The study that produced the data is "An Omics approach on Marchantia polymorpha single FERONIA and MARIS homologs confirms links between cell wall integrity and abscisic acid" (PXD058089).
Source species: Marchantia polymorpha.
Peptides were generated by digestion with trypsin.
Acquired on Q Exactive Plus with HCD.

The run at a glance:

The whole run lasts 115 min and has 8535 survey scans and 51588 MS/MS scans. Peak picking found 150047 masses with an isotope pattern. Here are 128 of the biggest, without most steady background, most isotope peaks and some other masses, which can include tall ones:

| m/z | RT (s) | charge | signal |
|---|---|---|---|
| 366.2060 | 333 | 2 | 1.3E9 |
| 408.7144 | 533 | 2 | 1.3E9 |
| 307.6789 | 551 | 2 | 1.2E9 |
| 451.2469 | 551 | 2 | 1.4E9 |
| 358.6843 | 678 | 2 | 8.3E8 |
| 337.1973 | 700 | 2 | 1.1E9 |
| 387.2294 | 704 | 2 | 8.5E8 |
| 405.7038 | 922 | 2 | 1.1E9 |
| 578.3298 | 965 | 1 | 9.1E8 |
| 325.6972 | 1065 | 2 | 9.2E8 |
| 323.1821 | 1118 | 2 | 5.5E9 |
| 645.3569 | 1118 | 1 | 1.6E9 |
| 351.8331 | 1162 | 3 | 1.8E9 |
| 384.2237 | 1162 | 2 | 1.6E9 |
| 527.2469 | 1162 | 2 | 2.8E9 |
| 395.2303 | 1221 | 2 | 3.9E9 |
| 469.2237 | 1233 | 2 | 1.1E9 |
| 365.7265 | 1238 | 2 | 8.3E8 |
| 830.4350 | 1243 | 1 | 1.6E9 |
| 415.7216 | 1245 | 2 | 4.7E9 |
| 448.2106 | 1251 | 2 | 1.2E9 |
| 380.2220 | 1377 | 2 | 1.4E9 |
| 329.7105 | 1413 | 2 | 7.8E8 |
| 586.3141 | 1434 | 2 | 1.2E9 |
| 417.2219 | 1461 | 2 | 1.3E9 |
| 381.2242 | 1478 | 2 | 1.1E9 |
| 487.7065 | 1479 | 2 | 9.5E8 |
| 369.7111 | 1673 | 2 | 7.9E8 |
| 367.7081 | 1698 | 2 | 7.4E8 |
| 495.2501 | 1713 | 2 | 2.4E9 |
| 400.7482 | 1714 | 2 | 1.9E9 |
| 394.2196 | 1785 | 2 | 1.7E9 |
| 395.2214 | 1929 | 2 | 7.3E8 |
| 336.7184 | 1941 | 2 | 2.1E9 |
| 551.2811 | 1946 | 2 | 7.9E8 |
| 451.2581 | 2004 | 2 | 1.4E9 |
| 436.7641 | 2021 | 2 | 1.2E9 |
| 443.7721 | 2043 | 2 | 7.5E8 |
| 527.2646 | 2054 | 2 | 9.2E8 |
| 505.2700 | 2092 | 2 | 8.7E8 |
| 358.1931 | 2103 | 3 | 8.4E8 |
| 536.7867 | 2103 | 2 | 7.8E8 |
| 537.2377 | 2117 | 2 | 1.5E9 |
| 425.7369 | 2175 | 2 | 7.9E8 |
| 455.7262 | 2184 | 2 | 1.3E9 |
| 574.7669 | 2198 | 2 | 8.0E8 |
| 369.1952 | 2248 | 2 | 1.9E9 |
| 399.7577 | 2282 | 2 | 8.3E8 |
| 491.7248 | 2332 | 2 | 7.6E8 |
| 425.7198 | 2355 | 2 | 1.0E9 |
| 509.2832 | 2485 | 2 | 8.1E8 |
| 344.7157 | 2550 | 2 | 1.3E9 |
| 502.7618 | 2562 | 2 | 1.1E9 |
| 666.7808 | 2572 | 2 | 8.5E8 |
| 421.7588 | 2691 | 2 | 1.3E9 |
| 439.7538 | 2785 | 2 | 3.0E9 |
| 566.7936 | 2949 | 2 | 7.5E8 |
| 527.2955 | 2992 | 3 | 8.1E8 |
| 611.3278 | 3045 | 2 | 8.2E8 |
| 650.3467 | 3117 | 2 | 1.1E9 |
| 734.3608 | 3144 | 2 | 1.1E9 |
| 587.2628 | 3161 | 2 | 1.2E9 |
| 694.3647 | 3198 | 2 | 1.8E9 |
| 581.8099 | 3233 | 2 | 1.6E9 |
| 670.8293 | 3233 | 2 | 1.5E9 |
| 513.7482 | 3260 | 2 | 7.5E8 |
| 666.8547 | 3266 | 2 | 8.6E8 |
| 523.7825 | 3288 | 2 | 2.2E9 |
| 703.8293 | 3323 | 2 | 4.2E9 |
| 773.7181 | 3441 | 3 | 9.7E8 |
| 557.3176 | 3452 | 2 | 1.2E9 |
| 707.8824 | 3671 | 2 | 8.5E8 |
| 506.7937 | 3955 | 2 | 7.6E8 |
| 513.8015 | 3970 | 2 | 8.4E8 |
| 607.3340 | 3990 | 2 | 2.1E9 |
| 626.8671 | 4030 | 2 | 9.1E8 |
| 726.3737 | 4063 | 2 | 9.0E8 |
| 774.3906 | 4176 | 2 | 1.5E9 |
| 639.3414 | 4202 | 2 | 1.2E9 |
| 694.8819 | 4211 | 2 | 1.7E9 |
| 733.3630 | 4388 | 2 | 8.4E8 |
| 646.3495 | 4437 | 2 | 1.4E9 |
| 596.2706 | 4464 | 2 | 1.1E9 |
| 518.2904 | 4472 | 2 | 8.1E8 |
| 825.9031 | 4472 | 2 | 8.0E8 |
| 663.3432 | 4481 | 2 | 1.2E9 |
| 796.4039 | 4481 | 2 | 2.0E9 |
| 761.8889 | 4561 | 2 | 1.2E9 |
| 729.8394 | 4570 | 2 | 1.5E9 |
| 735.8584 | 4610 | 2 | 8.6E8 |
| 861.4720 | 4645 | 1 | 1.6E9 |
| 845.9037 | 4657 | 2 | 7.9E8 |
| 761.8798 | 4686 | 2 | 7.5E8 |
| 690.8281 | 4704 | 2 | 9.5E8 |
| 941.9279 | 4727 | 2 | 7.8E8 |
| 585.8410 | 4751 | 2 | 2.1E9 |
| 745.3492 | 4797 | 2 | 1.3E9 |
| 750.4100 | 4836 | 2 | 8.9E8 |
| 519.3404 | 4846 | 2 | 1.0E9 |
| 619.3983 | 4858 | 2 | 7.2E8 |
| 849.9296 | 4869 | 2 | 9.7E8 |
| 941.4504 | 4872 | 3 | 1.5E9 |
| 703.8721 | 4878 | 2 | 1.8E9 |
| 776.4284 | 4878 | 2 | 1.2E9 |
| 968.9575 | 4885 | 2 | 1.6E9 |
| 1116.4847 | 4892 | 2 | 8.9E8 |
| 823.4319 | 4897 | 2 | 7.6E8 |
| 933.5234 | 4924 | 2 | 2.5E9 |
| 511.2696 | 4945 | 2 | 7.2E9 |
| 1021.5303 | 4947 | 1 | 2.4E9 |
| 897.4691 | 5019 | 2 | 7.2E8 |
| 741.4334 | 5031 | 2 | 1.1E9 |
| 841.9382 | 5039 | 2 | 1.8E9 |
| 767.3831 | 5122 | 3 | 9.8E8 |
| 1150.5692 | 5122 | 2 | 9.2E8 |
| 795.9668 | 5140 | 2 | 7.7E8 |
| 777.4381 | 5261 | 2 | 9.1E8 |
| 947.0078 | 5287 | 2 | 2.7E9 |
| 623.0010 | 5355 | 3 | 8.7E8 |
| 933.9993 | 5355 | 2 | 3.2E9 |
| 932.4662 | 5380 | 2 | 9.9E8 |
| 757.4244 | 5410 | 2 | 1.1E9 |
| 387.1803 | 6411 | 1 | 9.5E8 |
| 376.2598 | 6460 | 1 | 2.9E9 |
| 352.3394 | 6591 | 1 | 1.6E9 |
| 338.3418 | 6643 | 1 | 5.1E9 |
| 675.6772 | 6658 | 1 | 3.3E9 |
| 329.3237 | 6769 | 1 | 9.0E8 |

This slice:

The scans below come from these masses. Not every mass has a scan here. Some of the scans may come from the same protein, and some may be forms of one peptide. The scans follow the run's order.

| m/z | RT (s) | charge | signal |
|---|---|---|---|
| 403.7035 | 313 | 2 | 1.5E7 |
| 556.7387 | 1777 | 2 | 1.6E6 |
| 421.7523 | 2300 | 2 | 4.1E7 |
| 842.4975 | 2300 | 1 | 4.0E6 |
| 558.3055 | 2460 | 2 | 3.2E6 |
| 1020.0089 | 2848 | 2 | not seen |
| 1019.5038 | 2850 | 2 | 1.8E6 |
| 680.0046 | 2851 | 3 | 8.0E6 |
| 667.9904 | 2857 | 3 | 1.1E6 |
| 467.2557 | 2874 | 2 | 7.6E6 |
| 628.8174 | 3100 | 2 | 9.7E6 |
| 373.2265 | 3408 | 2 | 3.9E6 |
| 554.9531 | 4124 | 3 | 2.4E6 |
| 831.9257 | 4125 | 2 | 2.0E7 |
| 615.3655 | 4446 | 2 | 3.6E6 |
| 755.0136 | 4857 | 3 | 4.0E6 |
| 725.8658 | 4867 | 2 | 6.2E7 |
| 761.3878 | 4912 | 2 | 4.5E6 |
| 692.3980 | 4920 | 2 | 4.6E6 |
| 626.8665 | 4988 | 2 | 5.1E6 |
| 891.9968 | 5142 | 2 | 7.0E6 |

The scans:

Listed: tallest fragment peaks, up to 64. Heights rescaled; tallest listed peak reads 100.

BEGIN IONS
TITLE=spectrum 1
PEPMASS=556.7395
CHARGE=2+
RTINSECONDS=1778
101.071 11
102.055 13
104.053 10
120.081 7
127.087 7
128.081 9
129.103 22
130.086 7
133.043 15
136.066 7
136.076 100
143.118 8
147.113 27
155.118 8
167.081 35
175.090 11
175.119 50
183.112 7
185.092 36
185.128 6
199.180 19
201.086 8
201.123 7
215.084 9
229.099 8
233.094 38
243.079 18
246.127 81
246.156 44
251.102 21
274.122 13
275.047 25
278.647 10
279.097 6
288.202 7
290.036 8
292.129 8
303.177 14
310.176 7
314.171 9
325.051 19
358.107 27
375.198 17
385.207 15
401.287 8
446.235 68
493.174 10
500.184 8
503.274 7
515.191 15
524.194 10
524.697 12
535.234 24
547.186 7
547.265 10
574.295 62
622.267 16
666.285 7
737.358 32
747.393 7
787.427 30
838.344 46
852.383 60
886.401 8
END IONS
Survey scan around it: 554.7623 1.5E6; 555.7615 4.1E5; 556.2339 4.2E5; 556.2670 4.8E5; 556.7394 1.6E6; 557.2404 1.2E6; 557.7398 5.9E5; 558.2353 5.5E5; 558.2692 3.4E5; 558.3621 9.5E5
Fragment ions:
mz,ion
175.119,y1 +R
246.156,y2 +A
375.198,y3 +E
446.235,y4 +A
574.295,y5 +Q
737.358,y6 +Y
852.383,y7 +D
278.647,y5-18^2
243.079,b2-18
358.107,b3-18
102.055,a1
233.094,a2
201.086,internal AE
251.102,internal DY-28
279.097,internal DY
292.129,internal YQ
101.071,immonium Q
104.053,immonium M
136.076,immonium Y
Best match: EMDYQAEAR (99%)
Source protein: Protein kinase domain-containing protein (AXG93_4831s1110, A0A176WAA8)

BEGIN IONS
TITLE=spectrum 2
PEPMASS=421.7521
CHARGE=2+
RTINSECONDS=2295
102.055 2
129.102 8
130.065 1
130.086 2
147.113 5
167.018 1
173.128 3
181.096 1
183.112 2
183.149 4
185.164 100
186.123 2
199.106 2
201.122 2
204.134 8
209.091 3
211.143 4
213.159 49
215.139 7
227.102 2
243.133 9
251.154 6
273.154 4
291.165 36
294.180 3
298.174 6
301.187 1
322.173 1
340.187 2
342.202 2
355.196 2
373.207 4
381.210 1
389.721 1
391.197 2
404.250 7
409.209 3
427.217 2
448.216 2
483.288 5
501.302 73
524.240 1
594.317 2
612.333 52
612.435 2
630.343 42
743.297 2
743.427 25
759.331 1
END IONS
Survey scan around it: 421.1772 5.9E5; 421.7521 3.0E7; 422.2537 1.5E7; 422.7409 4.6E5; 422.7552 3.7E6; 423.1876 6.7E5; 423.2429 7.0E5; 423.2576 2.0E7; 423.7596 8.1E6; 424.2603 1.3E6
Fragment ions:
mz,ion
147.113,y1 +K
204.134,y2 +G
291.165,y3 +S
404.250,y4 +L
501.302,y5 +P
251.154,y5^2
630.343,y6 +E
743.427,y7 +L
213.159,b2 +VL
342.202,b3 +E
129.102,y1-18
130.086,y1-17
186.123,y2-18
273.154,y3-18
483.288,y5-18
612.333,y6-18
185.164,a2
173.128,internal LS-28
183.112,internal LS-18
183.149,internal PL-28
199.106,internal EP-28
201.122,internal LS
209.091,internal EP-18
211.143,internal PL
215.139,internal LE-28
227.102,internal EP
243.133,internal LE
298.174,internal PLS
322.173,internal LEP-18
340.187,internal LEP
355.196,internal PLSG
427.217,internal EPLS
102.055,immonium E
Best match: VLEPLSGK (99%)
Source protein: Enoyl reductase (ER) domain-containing protein (AXG93_4321s1030, A0A176VPZ6)

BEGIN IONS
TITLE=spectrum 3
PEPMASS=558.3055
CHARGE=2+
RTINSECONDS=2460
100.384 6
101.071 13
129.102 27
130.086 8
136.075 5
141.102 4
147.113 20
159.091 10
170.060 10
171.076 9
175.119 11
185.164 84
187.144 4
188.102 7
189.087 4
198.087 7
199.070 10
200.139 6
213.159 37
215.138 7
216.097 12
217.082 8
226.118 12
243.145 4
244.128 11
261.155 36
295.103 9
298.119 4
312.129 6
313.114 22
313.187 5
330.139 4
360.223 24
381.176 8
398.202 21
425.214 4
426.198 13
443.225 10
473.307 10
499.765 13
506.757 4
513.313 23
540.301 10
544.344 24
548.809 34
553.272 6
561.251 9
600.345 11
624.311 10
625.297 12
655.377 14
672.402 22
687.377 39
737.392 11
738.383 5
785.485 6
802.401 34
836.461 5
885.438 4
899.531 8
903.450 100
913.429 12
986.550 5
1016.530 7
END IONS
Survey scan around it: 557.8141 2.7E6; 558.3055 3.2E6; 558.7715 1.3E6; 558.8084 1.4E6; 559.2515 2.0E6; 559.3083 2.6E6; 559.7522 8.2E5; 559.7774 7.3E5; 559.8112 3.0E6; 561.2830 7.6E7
Fragment ions:
mz,ion
175.119,y1 +R
513.313,y4 +PQL
600.345,y5 +S
687.377,y6 +S
802.401,y7 +D
903.450,y8 +T
1016.530,y9 +L
213.159,b2 +VL
885.438,y8-18
443.225,y8-18^2
499.765,y9-18^2
185.164,a2
101.071,immonium Q
Best match: VLTDSSPQLR (99%)
Source protein: Protein kinase domain-containing protein (AXG93_4831s1110, A0A176WAA8)

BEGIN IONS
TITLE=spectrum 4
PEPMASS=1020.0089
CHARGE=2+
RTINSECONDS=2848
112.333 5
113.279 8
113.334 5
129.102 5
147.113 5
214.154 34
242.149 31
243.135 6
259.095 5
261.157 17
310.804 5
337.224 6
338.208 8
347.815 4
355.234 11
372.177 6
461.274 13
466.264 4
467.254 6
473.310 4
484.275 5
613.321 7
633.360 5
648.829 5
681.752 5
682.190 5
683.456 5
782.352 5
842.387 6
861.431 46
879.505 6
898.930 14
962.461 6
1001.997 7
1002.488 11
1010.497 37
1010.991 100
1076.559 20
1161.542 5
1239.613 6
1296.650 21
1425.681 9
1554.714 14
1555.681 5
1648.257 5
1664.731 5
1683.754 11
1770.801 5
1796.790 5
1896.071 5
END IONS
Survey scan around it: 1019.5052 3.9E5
Fragment ions:
mz,ion
147.113,y1 +K
261.157,y2 +N
461.274,y4 +SL
861.431,y8
1076.559,y10 +SK
1239.613,y11 +Y
1296.650,y12 +G
648.829,y12^2
1425.681,y13 +E
1554.714,y14 +E
1683.754,y15 +E
842.387,y15^2
898.930,y16^2 +I
242.149,b2 +QI
355.234,b3 +I
484.275,b4 +E
613.321,b5 +E
962.461,b8 +EGY
129.102,y1-18
337.224,b3-18
338.208,b3-17
466.264,b4-18
467.254,b4-17
782.352,b7-17
214.154,a2
1010.497,prec-18^2
1010.991,prec-17^2
243.135,internal IE
259.095,internal EE
372.177,internal IEE
Best match: QIIEEEGYSKPSSESLNK picked at isotope +1 (99%)
Source protein: Amine oxidase domain-containing protein (Mp_1g14760, A0AAF6AQ84)

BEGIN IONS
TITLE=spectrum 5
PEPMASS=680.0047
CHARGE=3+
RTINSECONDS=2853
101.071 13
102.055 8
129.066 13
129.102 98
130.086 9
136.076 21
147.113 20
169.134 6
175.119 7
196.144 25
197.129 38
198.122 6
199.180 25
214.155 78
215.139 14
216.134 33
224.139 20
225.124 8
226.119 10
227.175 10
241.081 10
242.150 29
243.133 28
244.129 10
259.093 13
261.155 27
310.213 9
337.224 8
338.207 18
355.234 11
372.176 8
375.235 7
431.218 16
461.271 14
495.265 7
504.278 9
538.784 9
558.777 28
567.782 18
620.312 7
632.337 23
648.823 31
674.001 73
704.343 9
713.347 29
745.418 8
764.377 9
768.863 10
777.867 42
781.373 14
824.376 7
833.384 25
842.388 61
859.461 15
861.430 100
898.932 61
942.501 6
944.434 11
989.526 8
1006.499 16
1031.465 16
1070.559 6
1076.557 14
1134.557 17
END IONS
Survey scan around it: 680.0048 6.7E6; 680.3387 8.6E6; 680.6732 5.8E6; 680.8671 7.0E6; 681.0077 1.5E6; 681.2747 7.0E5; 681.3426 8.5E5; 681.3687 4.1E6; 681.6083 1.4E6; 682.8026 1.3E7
Fragment ions:
mz,ion
147.113,y1 +K
261.155,y2 +N
461.271,y4 +SL
764.377,y7 +SSE
861.430,y8 +P
431.218,y8^2
989.526,y9 +K
495.265,y9^2
1076.557,y10 +S
538.784,y10^2
620.312,y11^2 +Y
648.823,y12^2 +G
713.347,y13^2 +E
777.867,y14^2 +E
842.388,y15^2 +E
898.932,y16^2 +I
242.150,b2 +QI
355.234,b3 +I
129.102,y1-18
130.086,y1-17
244.129,y2-17
704.343,y13-18^2
768.863,y14-18^2
833.384,y15-18^2
224.139,b2-18
225.124,b2-17
337.224,b3-18
338.207,b3-17
781.373,b7-18
944.434,b8-18
1031.465,b9-18
824.376,b15-17^2
101.071,a1
214.155,a2
674.001,prec-18^3
198.122,internal SK-18
215.139,internal IE-28
216.134,internal SK
241.081,internal EE-18
243.133,internal IE
259.093,internal EE
372.176,internal IEE
102.055,immonium E
136.076,immonium Y
Best match: QIIEEEGYSKPSSESLNK (99%)
Source protein: Amine oxidase domain-containing protein (Mp_1g14760, A0AAF6AQ84)
Probably co-isolated: IIQM(+15.99)NIQETVR [z=2] - y1 175.119, b2 227.175, y3 375.235, y4 504.278, y5 632.337, y6 745.418, y7 859.461, y8 1006.499, y9 1134.557

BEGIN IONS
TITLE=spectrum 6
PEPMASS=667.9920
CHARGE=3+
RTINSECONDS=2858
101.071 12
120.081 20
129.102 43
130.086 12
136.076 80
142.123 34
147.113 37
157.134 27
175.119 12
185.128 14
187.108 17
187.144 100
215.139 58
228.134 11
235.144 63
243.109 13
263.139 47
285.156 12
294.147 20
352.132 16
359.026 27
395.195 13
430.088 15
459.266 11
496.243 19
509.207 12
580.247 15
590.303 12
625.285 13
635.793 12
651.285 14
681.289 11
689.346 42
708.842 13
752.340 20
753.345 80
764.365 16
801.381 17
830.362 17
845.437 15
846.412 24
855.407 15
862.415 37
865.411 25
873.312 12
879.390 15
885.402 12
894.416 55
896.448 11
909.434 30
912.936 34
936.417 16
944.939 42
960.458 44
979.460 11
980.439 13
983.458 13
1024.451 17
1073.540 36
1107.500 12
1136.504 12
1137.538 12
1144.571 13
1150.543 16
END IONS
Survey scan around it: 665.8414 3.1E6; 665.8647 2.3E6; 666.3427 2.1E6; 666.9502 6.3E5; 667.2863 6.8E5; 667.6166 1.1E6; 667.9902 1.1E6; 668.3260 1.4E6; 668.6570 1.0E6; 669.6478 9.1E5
Fragment ions:
mz,ion
147.113,y1 +K
294.147,y2 +M(+15.99)
395.195,y3 +T
496.243,y4 +T
625.285,y5 +E
753.345,y7 +GA
909.434,y9 +GV
1024.451,y10 +D
1137.538,y11 +I
708.842,y14^2 +HAA
801.381,y17^2 +GGA
894.416,y19^2 +GE
944.939,y20^2 +T
215.139,b2 +IT
865.411,b10
1150.543,b13 +IDG
689.346,b16^2 +VGA
129.102,y1-18
130.086,y1-17
845.437,y9-64
960.458,y10-64
1073.540,y11-64
764.365,y16-17^2
862.415,y19-64^2
885.402,y19-18^2
912.936,y20-64^2
936.417,y20-17^2
187.144,a2
157.134,internal AI-28
185.128,internal AI
228.134,internal VGA
285.156,internal GVGA
Best match: ITGEGGAHAAIDGVGAETTM(+15.99)K (99%)
Source protein: Uncharacterized protein (AXG93_1626s1070, A0A176W7N7)

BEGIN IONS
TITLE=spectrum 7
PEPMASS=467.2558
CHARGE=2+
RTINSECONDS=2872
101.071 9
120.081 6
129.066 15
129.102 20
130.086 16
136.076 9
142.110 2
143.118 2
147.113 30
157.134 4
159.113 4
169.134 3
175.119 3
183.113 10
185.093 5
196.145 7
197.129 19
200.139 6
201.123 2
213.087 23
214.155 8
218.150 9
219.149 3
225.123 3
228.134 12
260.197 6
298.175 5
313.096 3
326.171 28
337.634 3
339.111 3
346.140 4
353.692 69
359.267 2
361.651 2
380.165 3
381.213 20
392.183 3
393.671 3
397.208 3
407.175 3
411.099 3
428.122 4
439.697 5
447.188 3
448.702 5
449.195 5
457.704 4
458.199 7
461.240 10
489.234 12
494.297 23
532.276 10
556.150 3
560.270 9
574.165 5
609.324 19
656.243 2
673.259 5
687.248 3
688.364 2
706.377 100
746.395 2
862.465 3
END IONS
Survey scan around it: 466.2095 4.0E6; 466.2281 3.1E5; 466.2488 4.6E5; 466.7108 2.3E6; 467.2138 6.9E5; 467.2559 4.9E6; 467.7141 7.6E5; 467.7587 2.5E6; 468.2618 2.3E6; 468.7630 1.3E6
Fragment ions:
mz,ion
147.113,y1 +K
218.150,y2 +A
381.213,y3 +Y
494.297,y4 +I
609.324,y5 +D
706.377,y6 +P
353.692,y6^2
862.465,y8 +GV
129.066,b2 +AG
228.134,b3 +V
129.102,y1-18
130.086,y1-17
201.123,y2-17
688.364,y6-18
101.071,a2
200.139,a3
169.134,internal VP-28
185.093,internal PD-28
197.129,internal VP
213.087,internal PD
326.171,internal PDI
392.183,internal DIY
489.234,internal PDIY
560.270,internal PDIYA
136.076,immonium Y
Best match: AGVPDIYAK (99%)
Source protein: Amine oxidase domain-containing protein (Mp_1g14760, A0AAF6AQ84)

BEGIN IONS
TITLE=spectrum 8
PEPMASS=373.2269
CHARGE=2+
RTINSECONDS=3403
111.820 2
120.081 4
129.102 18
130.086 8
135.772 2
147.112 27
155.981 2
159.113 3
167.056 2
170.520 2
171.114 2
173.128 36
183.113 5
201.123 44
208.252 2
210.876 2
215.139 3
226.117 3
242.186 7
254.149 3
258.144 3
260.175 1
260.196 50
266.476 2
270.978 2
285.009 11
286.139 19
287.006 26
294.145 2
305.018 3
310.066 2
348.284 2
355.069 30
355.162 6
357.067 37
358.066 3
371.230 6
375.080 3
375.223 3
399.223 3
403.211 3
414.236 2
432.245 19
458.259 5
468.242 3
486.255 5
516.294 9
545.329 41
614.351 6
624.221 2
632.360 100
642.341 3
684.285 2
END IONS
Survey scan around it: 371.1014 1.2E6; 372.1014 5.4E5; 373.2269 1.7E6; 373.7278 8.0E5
Fragment ions:
mz,ion
147.112,y1 +K
260.196,y2 +L
375.223,y3 +D
432.245,y4 +G
545.329,y5 +L
632.360,y6 +S
201.123,b2 +IS
371.230,b4 +LG
486.255,b5 +D
129.102,y1-18
130.086,y1-17
242.186,y2-18
414.236,y4-18
614.351,y6-18
183.113,b2-18
468.242,b5-18
173.128,a2
458.259,a5
171.114,internal LG
258.144,internal SLG
286.139,internal LGD
399.223,internal LGDL
Best match: ISLGDLK (99%)
Source protein: Uncharacterized protein (AXG93_1626s1070, A0A176W7N7)

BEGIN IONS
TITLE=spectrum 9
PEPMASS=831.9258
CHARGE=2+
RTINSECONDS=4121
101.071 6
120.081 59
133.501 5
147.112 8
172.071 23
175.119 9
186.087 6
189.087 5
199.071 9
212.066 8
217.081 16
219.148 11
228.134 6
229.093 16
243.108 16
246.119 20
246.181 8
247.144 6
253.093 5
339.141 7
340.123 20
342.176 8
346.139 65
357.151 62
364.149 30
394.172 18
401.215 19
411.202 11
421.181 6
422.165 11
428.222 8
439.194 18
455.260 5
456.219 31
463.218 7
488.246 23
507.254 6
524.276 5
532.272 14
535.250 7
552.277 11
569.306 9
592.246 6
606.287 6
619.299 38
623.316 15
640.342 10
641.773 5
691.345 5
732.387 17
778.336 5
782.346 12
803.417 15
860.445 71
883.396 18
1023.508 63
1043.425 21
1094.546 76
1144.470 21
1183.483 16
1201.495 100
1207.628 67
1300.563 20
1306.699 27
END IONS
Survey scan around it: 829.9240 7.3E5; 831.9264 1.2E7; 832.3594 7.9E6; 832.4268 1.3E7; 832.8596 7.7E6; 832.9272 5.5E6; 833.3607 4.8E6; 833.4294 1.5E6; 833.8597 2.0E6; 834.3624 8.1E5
Fragment ions:
mz,ion
147.112,y1 +K
246.181,y2 +V
532.272,y5 +GND
619.299,y6 +S
732.387,y7 +L
860.445,y9 +GA
1023.508,y10 +Y
1094.546,y11 +A
1207.628,y12 +L
1306.699,y13 +V
172.071,b2 +NG
229.093,b3 +G
357.151,b4 +Q
456.219,b5 +V
569.306,b6 +L
640.342,b7 +A
212.066,b3-17
339.141,b4-18
340.123,b4-17
439.194,b5-17
552.277,b6-17
623.316,b7-17
428.222,a5
186.087,internal GQ
228.134,internal QV
243.108,internal GGQ
342.176,internal GGQV
101.071,immonium Q
Best match: NGGQVLAYGALSGNDVK (99%)
Source protein: Enoyl reductase (ER) domain-containing protein (AXG93_4321s1030, A0A176VPZ6)

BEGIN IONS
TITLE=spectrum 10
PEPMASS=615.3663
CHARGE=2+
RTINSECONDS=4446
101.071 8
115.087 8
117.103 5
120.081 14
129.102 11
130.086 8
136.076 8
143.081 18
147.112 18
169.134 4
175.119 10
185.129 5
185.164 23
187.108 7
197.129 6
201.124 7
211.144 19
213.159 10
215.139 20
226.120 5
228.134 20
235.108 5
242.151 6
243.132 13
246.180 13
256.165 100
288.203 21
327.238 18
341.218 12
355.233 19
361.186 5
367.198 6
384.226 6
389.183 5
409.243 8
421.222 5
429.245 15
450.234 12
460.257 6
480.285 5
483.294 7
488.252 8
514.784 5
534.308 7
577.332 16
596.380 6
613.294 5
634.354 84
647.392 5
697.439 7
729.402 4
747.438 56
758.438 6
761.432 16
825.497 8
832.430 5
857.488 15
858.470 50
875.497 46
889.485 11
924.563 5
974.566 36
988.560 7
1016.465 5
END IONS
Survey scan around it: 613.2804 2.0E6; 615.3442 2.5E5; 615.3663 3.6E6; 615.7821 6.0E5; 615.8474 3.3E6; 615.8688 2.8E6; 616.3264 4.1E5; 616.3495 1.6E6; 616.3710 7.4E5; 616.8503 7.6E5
Fragment ions:
mz,ion
147.112,y1 +K
246.180,y2 +V
409.243,y3 +Y
480.285,y4 +A
577.332,y5 +P
634.354,y6 +G
747.438,y7 +L
875.497,y8 +Q
974.566,y9 +V
143.081,b2 +AA
256.165,b3 +L
355.233,b4 +V
483.294,b5 +Q
596.380,b6 +L
129.102,y1-18
130.086,y1-17
858.470,y8-17
115.087,a2
327.238,a4
185.129,internal AL
185.164,internal LV-28
213.159,internal LV
226.120,internal GPA
228.134,internal VQ
235.108,internal AY
242.151,internal QL
341.218,internal LVQ
389.183,internal GPAY
101.071,immonium Q
136.076,immonium Y
Best match: AALVQLGPAYVK (99%)
Source protein: Protein kinase domain-containing protein (AXG93_4831s1110, A0A176WAA8)

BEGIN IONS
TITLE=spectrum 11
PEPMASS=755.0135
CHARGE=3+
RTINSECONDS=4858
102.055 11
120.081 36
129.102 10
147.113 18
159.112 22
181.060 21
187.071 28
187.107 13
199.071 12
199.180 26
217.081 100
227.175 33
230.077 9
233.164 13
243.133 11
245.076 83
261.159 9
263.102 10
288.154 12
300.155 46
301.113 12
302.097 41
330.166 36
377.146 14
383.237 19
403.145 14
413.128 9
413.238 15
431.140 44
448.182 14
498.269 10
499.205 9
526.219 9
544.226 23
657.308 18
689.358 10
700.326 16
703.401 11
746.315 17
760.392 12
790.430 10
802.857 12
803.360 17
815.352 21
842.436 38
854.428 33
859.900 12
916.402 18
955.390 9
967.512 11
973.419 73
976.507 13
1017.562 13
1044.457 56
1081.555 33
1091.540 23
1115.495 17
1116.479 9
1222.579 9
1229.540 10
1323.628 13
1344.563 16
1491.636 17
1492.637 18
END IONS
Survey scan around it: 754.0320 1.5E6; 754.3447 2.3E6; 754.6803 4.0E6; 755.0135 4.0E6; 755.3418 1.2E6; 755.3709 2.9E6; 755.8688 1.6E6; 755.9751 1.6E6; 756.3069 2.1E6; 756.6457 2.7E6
Fragment ions:
mz,ion
147.113,y1 +K
383.237,y3 +HV
498.269,y4 +D
700.326,y6 +SD
815.352,y7 +D
916.402,y8 +T
973.419,y9 +G
1044.457,y10 +A
1115.495,y11 +A
1229.540,y12 +N
1344.563,y13 +D
1491.636,y14 +F
746.315,y14^2
802.857,y15^2 +I
245.076,b2 +DE
302.097,b3 +G
431.140,b4 +E
544.226,b5 +L
657.308,b6 +L
129.102,y1-18
413.128,b4-18
526.219,b5-18
217.081,a2
403.145,a4
187.071,internal EG
199.180,internal LL-28
227.175,internal LL
230.077,internal DN
233.164,internal IF-28
243.133,internal EL
261.159,internal IF
263.102,internal FD
300.155,internal GEL
301.113,internal DNA
377.146,internal FDN
413.238,internal GELL
448.182,internal FDNA
102.055,immonium E
120.081,immonium F
803.360,y15^2 iso1
1492.637,y14 iso1
Best match: DEGELLIFDNAAGTDSDDHVK picked at isotope +2 (99%)
Source protein: Uncharacterized protein (AXG93_1626s1070, A0A176W7N7)

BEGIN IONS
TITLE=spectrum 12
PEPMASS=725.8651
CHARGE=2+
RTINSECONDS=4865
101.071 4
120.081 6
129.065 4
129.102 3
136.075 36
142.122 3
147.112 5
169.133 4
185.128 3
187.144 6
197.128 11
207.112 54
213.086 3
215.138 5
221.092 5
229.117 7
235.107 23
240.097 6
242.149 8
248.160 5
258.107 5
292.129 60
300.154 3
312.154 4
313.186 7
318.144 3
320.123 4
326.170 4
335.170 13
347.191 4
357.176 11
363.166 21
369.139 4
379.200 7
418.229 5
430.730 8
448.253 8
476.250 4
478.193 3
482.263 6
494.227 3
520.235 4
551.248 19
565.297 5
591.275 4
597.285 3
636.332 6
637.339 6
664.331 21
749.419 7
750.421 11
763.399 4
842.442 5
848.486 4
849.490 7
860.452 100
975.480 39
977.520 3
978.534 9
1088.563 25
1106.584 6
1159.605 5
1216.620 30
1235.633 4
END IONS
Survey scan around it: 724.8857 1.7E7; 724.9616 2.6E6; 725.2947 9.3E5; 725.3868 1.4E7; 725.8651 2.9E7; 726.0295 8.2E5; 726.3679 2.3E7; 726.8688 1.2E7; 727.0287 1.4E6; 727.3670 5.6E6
Fragment ions:
mz,ion
147.112,y1 +K
248.160,y2 +T
379.200,y3 +M
494.227,y4 +D
551.248,y5 +G
664.331,y6 +L
763.399,y7 +V
860.452,y8 +P
430.730,y8^2
975.480,y9 +D
1088.563,y10 +L
1159.605,y11 +A
1216.620,y12 +G
235.107,b2 +AY
292.129,b3 +G
363.166,b4 +A
476.250,b5 +L
591.275,b6 +D
129.102,y1-18
842.442,y8-18
207.112,a2
335.170,a4
448.253,a5
101.071,internal GA-28
129.065,internal GA
169.133,internal PV-28
185.128,internal AL
197.128,internal PV
213.086,internal DP
221.092,internal YG
229.117,internal LD
242.149,internal GAL
300.154,internal ALD
312.154,internal DPV
326.170,internal LDP
357.176,internal GALD
482.263,internal PVLGD
136.075,immonium Y
Best match: AYGALDPVLGDMTK (99%)
Source protein: Enoyl reductase (ER) domain-containing protein (AXG93_4321s1030, A0A176VPZ6)
Probably co-isolated: LTEQEVIAFAAEK [z=2] - b2 215.138, y3 347.191, y4 418.229, y5 565.297, y6 636.332, y7 749.419, y8 848.486

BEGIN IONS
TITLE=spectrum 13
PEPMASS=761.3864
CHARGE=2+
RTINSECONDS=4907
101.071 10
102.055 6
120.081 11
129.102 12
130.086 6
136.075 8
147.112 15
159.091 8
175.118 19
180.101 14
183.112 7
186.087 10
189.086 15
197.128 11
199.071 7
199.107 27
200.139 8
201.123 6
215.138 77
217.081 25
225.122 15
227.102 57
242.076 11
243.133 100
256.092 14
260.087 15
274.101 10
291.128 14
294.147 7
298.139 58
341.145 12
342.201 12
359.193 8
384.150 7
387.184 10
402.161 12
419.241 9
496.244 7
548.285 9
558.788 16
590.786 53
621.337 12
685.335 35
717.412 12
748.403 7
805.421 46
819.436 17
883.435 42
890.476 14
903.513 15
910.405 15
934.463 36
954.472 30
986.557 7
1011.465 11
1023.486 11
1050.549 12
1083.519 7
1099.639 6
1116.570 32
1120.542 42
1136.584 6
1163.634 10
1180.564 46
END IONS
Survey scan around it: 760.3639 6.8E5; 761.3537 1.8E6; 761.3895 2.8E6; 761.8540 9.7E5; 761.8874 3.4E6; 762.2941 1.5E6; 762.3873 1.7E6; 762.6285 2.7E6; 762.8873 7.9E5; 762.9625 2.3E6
Fragment ions:
mz,ion
147.112,y1 +K
294.147,y2 +M(+15.99)
685.335,y5 +PFF
883.435,y7 +PT
954.472,y8 +A
1083.519,y9 +E
1180.564,y10 +P
590.786,y10^2
243.133,b2 +EI
342.201,b3 +V
129.102,y1-18
130.086,y1-17
621.337,y5-64
819.436,y7-64
890.476,y8-64
1116.570,y10-64
558.788,y10-64^2
225.122,b2-18
102.055,a1
215.138,a2
298.139,internal PEA
120.081,immonium F
Best match: EIVPEAPTPFFM(+15.99)K (99%)
Source protein: Amine oxidase domain-containing protein (Mp_1g14760, A0AAF6AQ84)

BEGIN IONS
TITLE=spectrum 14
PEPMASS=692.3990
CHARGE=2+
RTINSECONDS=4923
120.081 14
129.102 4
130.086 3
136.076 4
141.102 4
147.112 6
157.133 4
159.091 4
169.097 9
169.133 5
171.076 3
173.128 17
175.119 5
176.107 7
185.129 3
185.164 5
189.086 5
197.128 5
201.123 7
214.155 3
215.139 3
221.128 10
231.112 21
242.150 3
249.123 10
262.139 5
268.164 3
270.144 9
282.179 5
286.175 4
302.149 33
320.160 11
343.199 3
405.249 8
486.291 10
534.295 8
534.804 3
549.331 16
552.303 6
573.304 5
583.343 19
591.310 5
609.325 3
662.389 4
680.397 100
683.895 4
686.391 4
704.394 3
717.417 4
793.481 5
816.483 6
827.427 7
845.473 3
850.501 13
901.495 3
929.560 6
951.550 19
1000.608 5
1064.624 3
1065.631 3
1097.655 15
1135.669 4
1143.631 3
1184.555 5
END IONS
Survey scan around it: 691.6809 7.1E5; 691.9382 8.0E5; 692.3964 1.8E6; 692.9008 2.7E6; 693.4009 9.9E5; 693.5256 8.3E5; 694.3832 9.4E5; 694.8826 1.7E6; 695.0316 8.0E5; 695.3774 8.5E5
Fragment ions:
mz,ion
147.112,y1 +K
486.291,y4 +PLE
583.343,y5 +P
680.397,y6 +P
793.481,y7 +L
850.501,y8 +G
951.550,y9 +T
1064.624,y10 +L
1135.669,y11 +A
249.123,b2 +FT
320.160,b3 +A
534.295,b5 +LT
591.310,b6 +G
704.394,b7 +L
129.102,y1-18
130.086,y1-17
662.389,y6-18
231.112,b2-18
302.149,b3-18
573.304,b6-18
686.391,b7-18
221.128,a2
157.133,internal AL-28
185.129,internal AL
197.128,internal LT-18
215.139,internal LT
268.164,internal GLP
286.175,internal TAL
343.199,internal ALTG
405.249,internal LPPP
120.081,immonium F
1065.631,y10 iso1
Best match: FTALTGLPPPLEK (99%)
Source protein: Amine oxidase domain-containing protein (Mp_1g14760, A0AAF6AQ84)

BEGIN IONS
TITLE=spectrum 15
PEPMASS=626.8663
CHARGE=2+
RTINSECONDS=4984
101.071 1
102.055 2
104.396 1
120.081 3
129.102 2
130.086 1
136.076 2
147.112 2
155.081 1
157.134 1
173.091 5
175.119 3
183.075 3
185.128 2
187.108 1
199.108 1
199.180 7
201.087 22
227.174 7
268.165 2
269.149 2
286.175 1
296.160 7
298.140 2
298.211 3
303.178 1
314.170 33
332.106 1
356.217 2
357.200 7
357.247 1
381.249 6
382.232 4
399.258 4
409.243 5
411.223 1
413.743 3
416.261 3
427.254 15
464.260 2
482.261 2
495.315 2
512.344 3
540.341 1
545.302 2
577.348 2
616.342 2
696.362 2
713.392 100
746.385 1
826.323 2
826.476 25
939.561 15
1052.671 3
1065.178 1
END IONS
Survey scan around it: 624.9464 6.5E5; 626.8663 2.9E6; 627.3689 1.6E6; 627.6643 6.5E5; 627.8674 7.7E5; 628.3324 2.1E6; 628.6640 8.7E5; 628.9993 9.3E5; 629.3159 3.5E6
Fragment ions:
mz,ion
175.119,y1 +R
303.178,y3 +AG
416.261,y4 +L
545.302,y5 +E
616.342,y6 +A
713.392,y7 +P
357.200,y7^2
826.476,y8 +L
413.743,y8^2
939.561,y9 +L
201.087,b2 +EA
314.170,b3 +L
427.254,b4 +L
540.341,b5 +L
696.362,y7-17
183.075,b2-18
296.160,b3-18
409.243,b4-18
102.055,a1
173.091,a2
286.175,a3
399.258,a4
512.344,a5
157.134,internal AL-28
185.128,internal AL
199.180,internal LL-28
227.174,internal LL
298.140,internal PAE
298.211,internal ALL
411.223,internal LPAE
482.261,internal PAELA
Best match: EALLLPAELAGR (99%)
Source protein: Protein kinase domain-containing protein (AXG93_4831s1110, A0A176WAA8)

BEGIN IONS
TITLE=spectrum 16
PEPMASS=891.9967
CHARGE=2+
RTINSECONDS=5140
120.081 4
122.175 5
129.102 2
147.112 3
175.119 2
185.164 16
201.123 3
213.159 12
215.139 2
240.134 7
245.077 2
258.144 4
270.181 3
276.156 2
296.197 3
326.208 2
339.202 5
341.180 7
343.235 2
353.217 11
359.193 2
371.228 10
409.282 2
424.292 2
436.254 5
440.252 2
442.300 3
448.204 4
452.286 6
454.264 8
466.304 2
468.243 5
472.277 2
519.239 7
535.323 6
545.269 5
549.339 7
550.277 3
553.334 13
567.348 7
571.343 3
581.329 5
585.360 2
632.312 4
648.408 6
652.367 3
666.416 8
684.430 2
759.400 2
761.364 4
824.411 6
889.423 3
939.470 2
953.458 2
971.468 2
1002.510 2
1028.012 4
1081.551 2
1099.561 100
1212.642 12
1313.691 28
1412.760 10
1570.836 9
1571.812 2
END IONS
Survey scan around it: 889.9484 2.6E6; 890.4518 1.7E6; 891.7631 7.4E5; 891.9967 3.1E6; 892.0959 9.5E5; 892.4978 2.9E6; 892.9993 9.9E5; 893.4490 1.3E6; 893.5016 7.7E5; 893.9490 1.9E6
Fragment ions:
mz,ion
147.112,y1 +K
276.156,y2 +E
448.204,y4 +GD
519.239,y5 +A
761.364,y7 +EI
889.423,y8 +Q
1002.510,y9 +L
1099.561,y10 +P
1212.642,y11 +I
1313.691,y12 +T
1412.760,y13 +V
1570.836,y15 +GT
213.159,b2 +LV
270.181,b3 +G
371.228,b4 +T
571.343,b6 +VT
684.430,b7 +I
129.102,y1-18
258.144,y2-18
1081.551,y10-18
353.217,b4-18
452.286,b5-18
553.334,b6-18
666.416,b7-18
185.164,a2
343.235,a4
201.123,internal TV
215.139,internal TI
245.077,internal DE
339.202,internal PLQ
359.193,internal GTVT
468.243,internal PLQE
581.329,internal PLQEI
652.367,internal PLQEIA
Best match: LVGTVTIPLQEIAGDEK (99%)
Source protein: C2 domain-containing protein (MARPO_0015s0136, A0A2R6XGX5)

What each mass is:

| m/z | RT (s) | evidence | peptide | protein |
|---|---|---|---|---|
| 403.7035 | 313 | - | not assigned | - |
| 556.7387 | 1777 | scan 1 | EMDYQAEAR | Protein kinase domain-containing protein (A0A176WAA8) |
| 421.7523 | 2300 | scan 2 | VLEPLSGK | Enoyl reductase (ER) domain-containing protein (A0A176VPZ6) |
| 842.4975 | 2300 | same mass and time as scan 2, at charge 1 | VLEPLSGK | Enoyl reductase (ER) domain-containing protein (A0A176VPZ6) |
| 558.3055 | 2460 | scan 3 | VLTDSSPQLR | Protein kinase domain-containing protein (A0A176WAA8) |
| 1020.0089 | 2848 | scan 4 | QIIEEEGYSKPSSESLNK picked at isotope +1 | Amine oxidase domain-containing protein (A0AAF6AQ84) |
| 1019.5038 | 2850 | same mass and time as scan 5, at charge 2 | QIIEEEGYSKPSSESLNK | Amine oxidase domain-containing protein (A0AAF6AQ84) |
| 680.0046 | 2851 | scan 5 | QIIEEEGYSKPSSESLNK | Amine oxidase domain-containing protein (A0AAF6AQ84) |
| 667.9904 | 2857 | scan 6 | ITGEGGAHAAIDGVGAETTM(+15.99)K | Uncharacterized protein (A0A176W7N7) |
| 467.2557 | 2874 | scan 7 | AGVPDIYAK | Amine oxidase domain-containing protein (A0AAF6AQ84) |
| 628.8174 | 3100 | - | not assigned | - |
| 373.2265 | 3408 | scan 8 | ISLGDLK | Uncharacterized protein (A0A176W7N7) |
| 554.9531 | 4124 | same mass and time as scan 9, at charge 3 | NGGQVLAYGALSGNDVK | Enoyl reductase (ER) domain-containing protein (A0A176VPZ6) |
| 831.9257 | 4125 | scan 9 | NGGQVLAYGALSGNDVK | Enoyl reductase (ER) domain-containing protein (A0A176VPZ6) |
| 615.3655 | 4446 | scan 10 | AALVQLGPAYVK | Protein kinase domain-containing protein (A0A176WAA8) |
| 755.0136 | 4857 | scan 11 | DEGELLIFDNAAGTDSDDHVK picked at isotope +2 | Uncharacterized protein (A0A176W7N7) |
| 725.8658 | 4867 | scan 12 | AYGALDPVLGDMTK | Enoyl reductase (ER) domain-containing protein (A0A176VPZ6) |
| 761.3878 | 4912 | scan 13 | EIVPEAPTPFFM(+15.99)K | Amine oxidase domain-containing protein (A0AAF6AQ84) |
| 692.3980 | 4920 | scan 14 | FTALTGLPPPLEK | Amine oxidase domain-containing protein (A0AAF6AQ84) |
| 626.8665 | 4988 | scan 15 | EALLLPAELAGR | Protein kinase domain-containing protein (A0A176WAA8) |
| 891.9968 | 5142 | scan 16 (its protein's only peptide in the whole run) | LVGTVTIPLQEIAGDEK | C2 domain-containing protein (A0A2R6XGX5) (rests on one peptide) |

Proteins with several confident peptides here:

- Scans 1, 3, 10 and 15: 4 peptides of Protein kinase domain-containing protein (AXG93_4831s1110, A0A176WAA8). These scans cover residues 149-160, 290-298, 512-521 and 707-718 of its 737 residues.
- Scans 2, 9 and 12: 3 peptides of Enoyl reductase (ER) domain-containing protein (AXG93_4321s1030, A0A176VPZ6). These scans cover residues 332-345, 353-369 and 411-418 of its 448 residues.
- Scans 4, 5, 7, 13 and 14: 4 peptides of Amine oxidase domain-containing protein (Mp_1g14760, A0AAF6AQ84). These scans cover residues 242-263, 331-348 and 359-371 of its 435 residues.
- Scans 6, 8 and 11: 3 peptides of Uncharacterized protein (AXG93_1626s1070, A0A176W7N7). These scans cover residues 255-275 and 282-309 of its 393 residues.